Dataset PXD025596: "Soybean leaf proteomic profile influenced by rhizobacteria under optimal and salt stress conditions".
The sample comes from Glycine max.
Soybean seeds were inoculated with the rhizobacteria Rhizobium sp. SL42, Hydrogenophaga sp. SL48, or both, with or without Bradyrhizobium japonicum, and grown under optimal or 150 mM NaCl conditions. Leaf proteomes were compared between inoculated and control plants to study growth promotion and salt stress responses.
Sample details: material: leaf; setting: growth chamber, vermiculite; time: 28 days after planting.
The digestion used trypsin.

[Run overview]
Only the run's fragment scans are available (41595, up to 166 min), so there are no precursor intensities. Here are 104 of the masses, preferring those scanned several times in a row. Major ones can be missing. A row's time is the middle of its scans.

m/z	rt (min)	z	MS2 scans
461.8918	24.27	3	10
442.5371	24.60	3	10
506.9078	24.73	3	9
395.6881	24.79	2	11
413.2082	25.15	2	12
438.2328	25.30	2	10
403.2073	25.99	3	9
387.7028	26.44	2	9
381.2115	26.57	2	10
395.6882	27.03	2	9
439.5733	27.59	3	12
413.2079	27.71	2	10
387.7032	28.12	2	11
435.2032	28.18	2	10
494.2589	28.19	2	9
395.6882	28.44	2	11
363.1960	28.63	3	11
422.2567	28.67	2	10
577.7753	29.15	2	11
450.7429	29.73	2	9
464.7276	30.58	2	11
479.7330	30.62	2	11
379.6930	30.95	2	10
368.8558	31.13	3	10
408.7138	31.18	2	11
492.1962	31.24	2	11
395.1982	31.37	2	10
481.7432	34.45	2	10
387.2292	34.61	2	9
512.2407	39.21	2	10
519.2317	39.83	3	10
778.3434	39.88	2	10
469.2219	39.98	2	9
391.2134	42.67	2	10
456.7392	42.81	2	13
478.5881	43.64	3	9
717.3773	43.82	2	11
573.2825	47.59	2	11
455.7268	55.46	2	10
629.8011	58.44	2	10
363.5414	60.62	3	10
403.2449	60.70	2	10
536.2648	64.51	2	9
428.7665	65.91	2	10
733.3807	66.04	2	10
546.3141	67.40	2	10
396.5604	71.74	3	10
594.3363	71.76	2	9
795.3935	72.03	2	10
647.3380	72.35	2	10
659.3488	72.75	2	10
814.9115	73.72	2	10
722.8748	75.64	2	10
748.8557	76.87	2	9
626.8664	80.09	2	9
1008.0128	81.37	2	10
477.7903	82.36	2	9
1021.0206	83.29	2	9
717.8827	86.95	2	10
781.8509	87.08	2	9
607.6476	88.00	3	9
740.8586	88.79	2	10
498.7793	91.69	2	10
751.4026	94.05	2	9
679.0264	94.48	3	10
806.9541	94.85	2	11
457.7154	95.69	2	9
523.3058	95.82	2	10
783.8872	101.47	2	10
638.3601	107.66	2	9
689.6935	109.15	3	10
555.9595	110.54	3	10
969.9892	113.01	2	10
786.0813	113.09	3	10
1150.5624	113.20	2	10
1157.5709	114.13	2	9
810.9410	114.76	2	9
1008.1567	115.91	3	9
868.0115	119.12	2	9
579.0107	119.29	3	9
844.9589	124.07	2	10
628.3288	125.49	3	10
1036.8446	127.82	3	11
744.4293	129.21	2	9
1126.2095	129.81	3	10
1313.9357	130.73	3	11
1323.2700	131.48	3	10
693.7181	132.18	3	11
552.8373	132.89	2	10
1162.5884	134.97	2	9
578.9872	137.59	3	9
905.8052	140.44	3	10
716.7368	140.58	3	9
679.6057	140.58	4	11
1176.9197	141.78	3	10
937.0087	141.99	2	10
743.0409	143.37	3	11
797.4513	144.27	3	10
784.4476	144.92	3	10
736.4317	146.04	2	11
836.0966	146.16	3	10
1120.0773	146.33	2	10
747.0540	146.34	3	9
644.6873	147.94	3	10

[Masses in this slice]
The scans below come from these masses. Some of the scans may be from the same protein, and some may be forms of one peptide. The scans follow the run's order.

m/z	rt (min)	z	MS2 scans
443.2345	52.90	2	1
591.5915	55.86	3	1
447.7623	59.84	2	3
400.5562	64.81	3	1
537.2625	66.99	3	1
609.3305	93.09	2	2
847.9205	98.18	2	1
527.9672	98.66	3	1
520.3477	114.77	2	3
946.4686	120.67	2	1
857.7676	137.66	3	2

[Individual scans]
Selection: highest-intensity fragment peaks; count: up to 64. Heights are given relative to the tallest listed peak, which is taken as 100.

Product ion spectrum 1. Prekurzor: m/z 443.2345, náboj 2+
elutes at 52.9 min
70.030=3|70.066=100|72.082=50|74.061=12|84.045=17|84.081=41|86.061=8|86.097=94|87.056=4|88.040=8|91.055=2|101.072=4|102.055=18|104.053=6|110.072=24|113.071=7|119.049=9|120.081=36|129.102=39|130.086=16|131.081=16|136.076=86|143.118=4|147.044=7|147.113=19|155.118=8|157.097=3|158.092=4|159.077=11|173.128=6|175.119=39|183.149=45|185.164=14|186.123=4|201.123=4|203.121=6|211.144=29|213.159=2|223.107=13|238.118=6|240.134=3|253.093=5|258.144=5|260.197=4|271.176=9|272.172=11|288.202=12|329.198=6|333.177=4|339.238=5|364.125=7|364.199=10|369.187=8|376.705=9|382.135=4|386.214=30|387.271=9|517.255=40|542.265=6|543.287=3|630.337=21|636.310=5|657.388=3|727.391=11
Likeliest peptide: GTPLMPNR
ID confidence: 99%
Source protein: glucan endo-1,3-beta-D-glucosidase (LOC100793715, K7MVE5)
Ion assignments:
70.066 → Imm-P
86.097 → Imm-L/I
517.255 → y4
175.119 → y1
386.214 → y3
630.337 → y5
131.081 → a2
74.061 → Imm-T
159.077 → b2
727.391 → y6
364.199 → y6++
369.187 → y3-NH3
104.053 → Imm-M
238.118 → b3-H2O
158.092 → y1-NH3
87.056 → Imm-N

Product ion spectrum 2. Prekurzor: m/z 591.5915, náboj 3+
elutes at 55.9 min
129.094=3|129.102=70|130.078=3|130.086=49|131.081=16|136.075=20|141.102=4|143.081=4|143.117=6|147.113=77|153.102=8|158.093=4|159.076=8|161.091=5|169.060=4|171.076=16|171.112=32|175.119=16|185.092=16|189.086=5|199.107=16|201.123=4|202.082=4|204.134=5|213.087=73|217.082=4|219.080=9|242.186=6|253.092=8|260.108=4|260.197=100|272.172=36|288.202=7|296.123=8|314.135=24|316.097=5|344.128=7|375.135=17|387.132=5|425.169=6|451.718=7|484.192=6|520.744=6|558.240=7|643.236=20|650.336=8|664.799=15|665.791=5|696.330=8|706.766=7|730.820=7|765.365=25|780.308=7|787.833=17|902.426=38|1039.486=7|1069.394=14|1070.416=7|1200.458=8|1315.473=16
Likeliest peptide: TPDMSAMHHDTSSDLK
ID confidence: 99%
Source protein: Phosphotransferase (LOC100808324, I1KPW6)
Ion assignments:
260.197 → y2
147.113 → y1
213.087 → int(PD)
129.102 → y1-H2O
130.086 → y1-NH3
902.426 → y8
171.112 → a2
765.365 → y7
314.135 → b3
787.833 → y14++
199.107 → b2
131.081 → int(SA-CO)
185.092 → int(PD-CO)
171.076 → int(TS-H2O)
664.799 → y12++
219.080 → int(MS)
253.092 → int(HD)
159.076 → int(SA)
296.123 → b3-H2O
650.336 → y6
344.128 → int(PDM)
1039.486 → y9
451.718 → y8++
242.186 → y2-H2O
161.091 → int(TS-CO)
189.086 → int(TS)
217.082 → int(DT)

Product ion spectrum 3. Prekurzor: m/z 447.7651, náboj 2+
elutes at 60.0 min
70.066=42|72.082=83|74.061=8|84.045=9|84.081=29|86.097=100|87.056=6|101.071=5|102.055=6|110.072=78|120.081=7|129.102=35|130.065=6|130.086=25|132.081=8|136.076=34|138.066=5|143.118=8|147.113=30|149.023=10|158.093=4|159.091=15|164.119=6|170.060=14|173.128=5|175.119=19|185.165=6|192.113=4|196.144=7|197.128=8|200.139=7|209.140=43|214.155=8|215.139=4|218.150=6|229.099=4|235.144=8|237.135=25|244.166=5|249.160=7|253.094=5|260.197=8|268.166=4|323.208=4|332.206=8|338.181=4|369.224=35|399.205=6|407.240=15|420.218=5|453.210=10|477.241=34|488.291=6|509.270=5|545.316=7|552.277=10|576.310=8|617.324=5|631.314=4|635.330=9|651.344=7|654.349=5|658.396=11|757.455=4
Likeliest peptide: HVLGPMLK
ID confidence: 99%
Source protein: glucan endo-1,3-beta-D-glucosidase (LOC100793715, K7MVE5)
Ion assignments:
86.097 → Imm-L/I
72.082 → Imm-V
110.072 → Imm-H
209.140 → a2
70.066 → Imm-P
129.102 → y1-H2O
147.113 → y1
84.081 → Imm-K-NH3
237.135 → b2
130.086 → y1-NH3
407.240 → b4
658.396 → y6
635.330 → b6
332.206 → b3-H2O
260.197 → y2
545.316 → y5
488.291 → y4
399.205 → int(LGPM)
617.324 → b6-H2O
268.166 → int(LGP)
229.099 → int(PM)

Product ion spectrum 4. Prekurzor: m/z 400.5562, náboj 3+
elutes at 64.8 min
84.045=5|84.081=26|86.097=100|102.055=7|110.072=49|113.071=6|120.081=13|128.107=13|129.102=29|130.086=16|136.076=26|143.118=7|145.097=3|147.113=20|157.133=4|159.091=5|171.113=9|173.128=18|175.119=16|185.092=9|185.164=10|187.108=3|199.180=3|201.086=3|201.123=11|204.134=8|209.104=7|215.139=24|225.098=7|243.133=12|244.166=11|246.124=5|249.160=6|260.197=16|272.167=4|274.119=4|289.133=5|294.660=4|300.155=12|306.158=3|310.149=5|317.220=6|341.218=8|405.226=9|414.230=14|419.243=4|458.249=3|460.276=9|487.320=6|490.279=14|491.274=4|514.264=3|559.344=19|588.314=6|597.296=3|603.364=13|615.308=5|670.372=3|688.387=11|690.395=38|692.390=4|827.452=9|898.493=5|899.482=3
Likeliest peptide: VTTAHSLAIMR
ID confidence: 99%
Source protein: glucan endo-1,3-beta-D-glucosidase (LOC100793715, K7MVE5)
Ion assignments:
86.097 → Imm-L/I
110.072 → Imm-H
690.395 → y6
173.128 → a2
175.119 → y1
414.230 → y7++
490.279 → y4
603.364 → y5
201.123 → b2
405.226 → y7-H2O++
827.452 → y7
225.098 → int(HS)
209.104 → int(AH)
310.149 → int(TAH)
898.493 → y8
289.133 → y2-NH3
419.243 → y3
306.158 → y2
597.296 → b6

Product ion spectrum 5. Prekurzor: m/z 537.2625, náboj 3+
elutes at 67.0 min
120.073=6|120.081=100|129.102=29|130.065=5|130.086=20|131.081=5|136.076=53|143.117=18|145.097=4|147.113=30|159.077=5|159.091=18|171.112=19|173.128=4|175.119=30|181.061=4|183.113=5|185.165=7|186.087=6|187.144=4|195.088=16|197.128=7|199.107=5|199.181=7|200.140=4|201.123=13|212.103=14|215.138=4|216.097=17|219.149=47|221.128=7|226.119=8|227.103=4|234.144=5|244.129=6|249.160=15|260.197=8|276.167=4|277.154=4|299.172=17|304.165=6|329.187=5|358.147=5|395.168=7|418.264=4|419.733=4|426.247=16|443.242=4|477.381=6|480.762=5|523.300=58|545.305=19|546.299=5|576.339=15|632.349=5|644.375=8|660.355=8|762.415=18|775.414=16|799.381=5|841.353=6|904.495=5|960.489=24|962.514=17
Likeliest peptide: FVGSEPEGFHPPPGR
ID confidence: 60%
Also possible: something unlisted, 40%
Source protein: Phosphotransferase (LOC100808324, I1KPW6), if the peptide is right
Ion assignments:
120.081 → Imm-F
523.300 → y5
219.149 → a2
175.119 → y1
426.247 → y4
226.119 → int(VGS-H2O)
660.355 → y6
304.165 → b3
244.129 → int(VGS)
329.187 → y3
276.167 → a3

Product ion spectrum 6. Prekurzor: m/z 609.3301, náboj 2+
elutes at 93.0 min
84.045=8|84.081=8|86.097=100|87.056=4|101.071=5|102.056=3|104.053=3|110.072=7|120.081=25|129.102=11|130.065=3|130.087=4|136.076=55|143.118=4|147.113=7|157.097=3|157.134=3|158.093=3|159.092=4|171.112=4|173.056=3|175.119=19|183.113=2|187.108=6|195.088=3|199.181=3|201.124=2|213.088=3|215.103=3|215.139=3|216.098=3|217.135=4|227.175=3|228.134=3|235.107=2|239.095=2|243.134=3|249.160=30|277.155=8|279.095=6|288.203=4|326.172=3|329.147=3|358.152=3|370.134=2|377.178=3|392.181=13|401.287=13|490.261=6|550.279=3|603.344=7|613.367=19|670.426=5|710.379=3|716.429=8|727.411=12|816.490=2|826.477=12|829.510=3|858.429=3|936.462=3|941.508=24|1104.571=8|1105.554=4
Likeliest peptide: IYDVNPDILR
ID confidence: 99%
Source protein: glucan endo-1,3-beta-D-glucosidase (LOC100793715, K7MVE5)
Ion assignments:
86.097 → Imm-L/I
136.076 → Imm-Y
249.160 → a2
941.508 → y8
175.119 → y1
613.367 → y5
392.181 → b3
401.287 → y3
727.411 → y6
826.477 → y7
277.155 → b2
1104.571 → y9
187.108 → int(DV-CO)
279.095 → int(YD)
87.056 → Imm-N
288.203 → y2
710.379 → y6-NH3
199.181 → int(IL-CO)
158.093 → y1-NH3
329.147 → int(DVN)
213.088 → int(PD)
215.103 → int(DV)
326.172 → int(PDI)
227.175 → int(IL)

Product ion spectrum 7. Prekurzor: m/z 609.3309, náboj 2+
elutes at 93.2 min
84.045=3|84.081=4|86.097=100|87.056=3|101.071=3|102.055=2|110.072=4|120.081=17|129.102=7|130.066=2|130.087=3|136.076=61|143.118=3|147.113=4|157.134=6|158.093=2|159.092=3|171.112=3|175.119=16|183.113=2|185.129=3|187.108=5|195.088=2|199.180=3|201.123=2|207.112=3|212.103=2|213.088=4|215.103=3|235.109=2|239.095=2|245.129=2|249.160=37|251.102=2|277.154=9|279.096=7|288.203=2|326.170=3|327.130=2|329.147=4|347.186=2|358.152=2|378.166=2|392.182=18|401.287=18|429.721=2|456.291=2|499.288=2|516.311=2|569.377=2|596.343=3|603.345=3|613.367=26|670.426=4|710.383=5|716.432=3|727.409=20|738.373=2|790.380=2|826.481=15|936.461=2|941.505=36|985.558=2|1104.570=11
The same precursor as scan 6 and at about the same time. Recurring here: that scan's y1, y2, y3, y5, y6, y7, y8 and y9.
Likeliest peptide: IYDVNPDILR
ID confidence: 99%
Source protein: glucan endo-1,3-beta-D-glucosidase (LOC100793715, K7MVE5)
Ion assignments:
86.097 → Imm-L/I
136.076 → Imm-Y
249.160 → a2
941.505 → y8
613.367 → y5
727.409 → y6
392.182 → b3
401.287 → y3
175.119 → y1
826.481 → y7
1104.570 → y9
277.154 → b2
279.096 → int(YD)
187.108 → int(DV-CO)
710.383 → y6-NH3
329.147 → int(DVN)
213.088 → int(PD)
596.343 → y5-NH3
326.170 → int(PDI)
215.103 → int(DV)
87.056 → Imm-N
158.093 → y1-NH3
212.103 → int(NP)
288.203 → y2
499.288 → y4-NH3
251.102 → int(YD-CO)
378.166 → int(YDV)
516.311 → y4
327.130 → int(NPD)

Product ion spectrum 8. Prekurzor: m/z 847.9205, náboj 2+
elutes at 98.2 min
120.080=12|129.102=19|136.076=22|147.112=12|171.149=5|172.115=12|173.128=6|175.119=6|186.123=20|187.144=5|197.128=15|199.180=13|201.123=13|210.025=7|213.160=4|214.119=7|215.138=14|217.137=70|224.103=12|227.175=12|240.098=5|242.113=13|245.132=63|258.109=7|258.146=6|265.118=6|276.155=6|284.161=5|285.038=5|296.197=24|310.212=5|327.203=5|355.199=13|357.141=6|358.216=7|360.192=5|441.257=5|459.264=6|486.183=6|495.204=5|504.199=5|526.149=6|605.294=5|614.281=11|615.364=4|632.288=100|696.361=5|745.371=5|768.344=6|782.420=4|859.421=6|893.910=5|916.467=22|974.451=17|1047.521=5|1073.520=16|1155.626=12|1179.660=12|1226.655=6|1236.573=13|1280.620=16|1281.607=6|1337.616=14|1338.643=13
Likeliest peptide: MLITYVDNLPSGDEK
ID confidence: 99%
Source protein: a variant or close relative of Phosphotransferase (LOC100808324, I1KPW6)
Ion assignments:
632.288 → y6
217.137 → a2
245.132 → b2
136.076 → Imm-Y
129.102 → y1-H2O
974.451 → y9
1073.520 → y10
197.128 → int(IT-H2O)
1337.616 → y12
215.138 → int(IT)
242.113 → int(PSG)
1236.573 → y11
199.180 → int(LI-CO)
355.199 → int(LPSG)
227.175 → int(LI)
147.112 → y1
224.103 → int(PSG-H2O)
614.281 → y6-H2O
358.216 → b3
265.118 → int(TY)
859.421 → y8
357.141 → int(PSGD)
276.155 → y2
459.264 → b4
258.146 → y2-H2O
486.183 → int(PSGDE)
441.257 → b4-H2O
187.144 → int(IT-CO)
745.371 → y7

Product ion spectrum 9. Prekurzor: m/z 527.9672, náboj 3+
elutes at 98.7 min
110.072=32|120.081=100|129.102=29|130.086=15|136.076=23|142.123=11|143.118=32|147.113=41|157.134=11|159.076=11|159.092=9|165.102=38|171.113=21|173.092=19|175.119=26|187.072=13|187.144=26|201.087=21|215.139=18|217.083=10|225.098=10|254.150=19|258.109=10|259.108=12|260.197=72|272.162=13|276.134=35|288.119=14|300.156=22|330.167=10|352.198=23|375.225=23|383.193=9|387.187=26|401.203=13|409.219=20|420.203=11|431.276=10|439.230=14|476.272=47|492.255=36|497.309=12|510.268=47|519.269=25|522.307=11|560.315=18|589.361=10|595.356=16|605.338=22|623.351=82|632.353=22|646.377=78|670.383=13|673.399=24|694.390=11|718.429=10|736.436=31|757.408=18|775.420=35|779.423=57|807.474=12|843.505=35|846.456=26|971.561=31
Likeliest peptide: TLHSALLAEGITDIK
ID confidence: 99%
Source protein: glucan endo-1,3-beta-D-glucosidase (LOC100793715, K7MVE5)
Ion assignments:
623.351 → b6
646.377 → y6
260.197 → y2
476.272 → y4
510.268 → b5
147.113 → y1
492.255 → b5-H2O
775.420 → y7
110.072 → Imm-H
143.118 → int(GI-CO)
736.436 → b7
129.102 → y1-H2O
387.187 → int(GITD)
187.144 → a2
846.456 → y8
375.225 → y3
352.198 → b3
605.338 → b6-H2O
300.156 → int(EGI)
201.087 → int(AE)
171.113 → int(GI)
409.219 → int(LHSA)
254.150 → int(SAL-H2O)
173.092 → int(AE-CO)
215.139 → b2
757.408 → y7-H2O
595.356 → a6
130.086 → y1-NH3
439.230 → b4
401.203 → int(EGIT)
187.072 → int(EG)
272.162 → int(SAL)
807.474 → b8
159.076 → int(SA)
589.361 → y5
225.098 → int(HS)
330.167 → int(ITD)
217.083 → int(TD)
718.429 → b7-H2O
258.109 → int(AEG)

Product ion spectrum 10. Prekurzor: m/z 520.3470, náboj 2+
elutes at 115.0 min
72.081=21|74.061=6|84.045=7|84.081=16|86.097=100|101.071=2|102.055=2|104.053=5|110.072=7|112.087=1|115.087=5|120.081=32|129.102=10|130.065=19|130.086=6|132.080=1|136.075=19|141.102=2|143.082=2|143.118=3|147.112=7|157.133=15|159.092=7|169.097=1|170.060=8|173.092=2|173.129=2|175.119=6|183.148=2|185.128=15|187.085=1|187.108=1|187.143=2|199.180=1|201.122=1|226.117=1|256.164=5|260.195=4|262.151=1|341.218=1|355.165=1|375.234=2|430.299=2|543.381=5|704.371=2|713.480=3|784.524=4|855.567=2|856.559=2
Likeliest peptide: LAAAGILGILK
ID confidence: 99%
Source protein: Phosphotransferase (LOC100808324, I1KPW6)
Ion assignments:
86.097 → Imm-L/I
84.081 → Imm-K-NH3
185.128 → b2
157.133 → a2
129.102 → y1-H2O
147.112 → y1
130.086 → y1-NH3
115.087 → int(AA-CO)
543.381 → y5
256.164 → b3
784.524 → y8
260.195 → y2
713.480 → y7
143.082 → int(AA)
855.567 → y9
430.299 → y4
341.218 → int(GILG)

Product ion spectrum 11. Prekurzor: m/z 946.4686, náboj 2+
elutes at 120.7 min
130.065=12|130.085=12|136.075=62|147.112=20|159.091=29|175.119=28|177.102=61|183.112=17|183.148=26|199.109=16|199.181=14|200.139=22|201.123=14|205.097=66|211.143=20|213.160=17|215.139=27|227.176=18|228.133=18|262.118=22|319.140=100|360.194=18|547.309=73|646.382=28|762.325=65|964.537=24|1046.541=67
Likeliest peptide: GFNIEDAVGEDVVGELTK
ID confidence: 90%
Source protein: Phosphotransferase (LOC100808324, I1KPW6)
Ion assignments:
319.140 → b3
547.309 → y5
1046.541 → y10
205.097 → b2
177.102 → a2
646.382 → y6
215.139 → int(LT)
262.118 → int(FN)
200.139 → int(NI-CO)
147.112 → y1
228.133 → int(NI)
130.085 → y1-NH3

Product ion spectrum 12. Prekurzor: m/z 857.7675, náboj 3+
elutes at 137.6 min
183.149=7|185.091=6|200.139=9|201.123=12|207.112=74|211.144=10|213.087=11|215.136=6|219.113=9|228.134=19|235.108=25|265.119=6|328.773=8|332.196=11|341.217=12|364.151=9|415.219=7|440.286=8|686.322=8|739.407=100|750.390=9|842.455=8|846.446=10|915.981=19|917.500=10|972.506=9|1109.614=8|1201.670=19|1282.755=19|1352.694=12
Likeliest peptide: SFETYIFALFNENQKPGPIAER
ID confidence: 90%
Source protein: glucan endo-1,3-beta-D-glucosidase (LOC100793715, K7MVE5)
Ion assignments:
739.407 → y7
207.112 → a2
235.108 → b2
915.981 → y16++
1352.694 → y12
332.196 → int(IFA)
211.144 → int(PI)
750.390 → y13++
972.506 → y17++
364.151 → b3
219.113 → int(FA)
1109.614 → y10
842.455 → y15++
183.149 → int(PI-CO)
265.119 → int(TY)

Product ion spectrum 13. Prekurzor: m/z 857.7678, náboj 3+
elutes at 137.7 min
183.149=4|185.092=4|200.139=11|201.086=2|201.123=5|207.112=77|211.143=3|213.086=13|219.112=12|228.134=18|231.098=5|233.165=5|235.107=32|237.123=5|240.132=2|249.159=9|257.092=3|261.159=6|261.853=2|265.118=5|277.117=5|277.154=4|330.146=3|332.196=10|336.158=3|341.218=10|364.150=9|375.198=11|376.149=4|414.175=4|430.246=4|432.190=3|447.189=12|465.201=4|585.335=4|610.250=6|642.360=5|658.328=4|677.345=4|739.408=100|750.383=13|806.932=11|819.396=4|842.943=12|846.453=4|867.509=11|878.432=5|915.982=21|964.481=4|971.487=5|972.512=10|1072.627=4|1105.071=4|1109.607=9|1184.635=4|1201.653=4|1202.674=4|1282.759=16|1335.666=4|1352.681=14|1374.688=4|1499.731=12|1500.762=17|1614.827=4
Same precursor as scan 12 and at about the same time. The peaks in common include scan 12's b2, b3, y7, y10, y12, y13++, y16++ and y17++.
Likeliest peptide: SFETYIFALFNENQKPGPIAER
ID confidence: 99%
Source protein: glucan endo-1,3-beta-D-glucosidase (LOC100793715, K7MVE5)
Ion assignments:
739.408 → y7
207.112 → a2
235.107 → b2
915.982 → y16++
1352.681 → y12
213.086 → int(ET-H2O)
750.383 → y13++
219.112 → int(FA)
1499.731 → y13
447.189 → b4-H2O
806.932 → y14++
375.198 → y3
867.509 → y8
332.196 → int(IFA)
972.512 → y17++
364.150 → b3
1109.607 → y10
249.159 → int(YI-CO)
261.159 → int(IF)
610.250 → b5-H2O
231.098 → int(ET)
642.360 → y6
277.117 → int(FE)
265.118 → int(TY)
237.123 → int(TY-CO)
233.165 → int(IF-CO)
183.149 → int(PI-CO)
1335.666 → y12-NH3
277.154 → int(YI)
585.335 → y5
465.201 → b4
211.143 → int(PI)
336.158 → a3
201.086 → int(AE)

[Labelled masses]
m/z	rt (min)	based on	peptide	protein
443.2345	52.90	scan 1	GTPLMPNR	glucan endo-1,3-beta-D-glucosidase (K7MVE5)
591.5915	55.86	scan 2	TPDMSAMHHDTSSDLK	Phosphotransferase (I1KPW6)
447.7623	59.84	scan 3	HVLGPMLK	glucan endo-1,3-beta-D-glucosidase (K7MVE5)
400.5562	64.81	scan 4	VTTAHSLAIMR	glucan endo-1,3-beta-D-glucosidase (K7MVE5)
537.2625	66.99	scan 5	FVGSEPEGFHPPPGR (uncertain)	Phosphotransferase (I1KPW6), if the peptide is right
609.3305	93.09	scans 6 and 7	IYDVNPDILR	glucan endo-1,3-beta-D-glucosidase (K7MVE5)
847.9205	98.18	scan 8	MLITYVDNLPSGDEK	a variant or close relative of Phosphotransferase (I1KPW6)
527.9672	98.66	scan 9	TLHSALLAEGITDIK	glucan endo-1,3-beta-D-glucosidase (K7MVE5)
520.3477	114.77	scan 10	LAAAGILGILK	Phosphotransferase (I1KPW6)
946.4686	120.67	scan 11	GFNIEDAVGEDVVGELTK	Phosphotransferase (I1KPW6)
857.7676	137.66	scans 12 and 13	SFETYIFALFNENQKPGPIAER	glucan endo-1,3-beta-D-glucosidase (K7MVE5)

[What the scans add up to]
- Scans 1, 3, 4, 6, 7, 9, 12 and 13: 6 peptides of glucan endo-1,3-beta-D-glucosidase (LOC100793715, K7MVE5). These scans cover residues 57-66, 137-162, 179-186 and 293-322 of its 456 residues.
- Scans 2, 8, 10 and 11: 4 peptides of Phosphotransferase (LOC100808324, I1KPW6) or of its close relatives. Scan 5 may belong here too.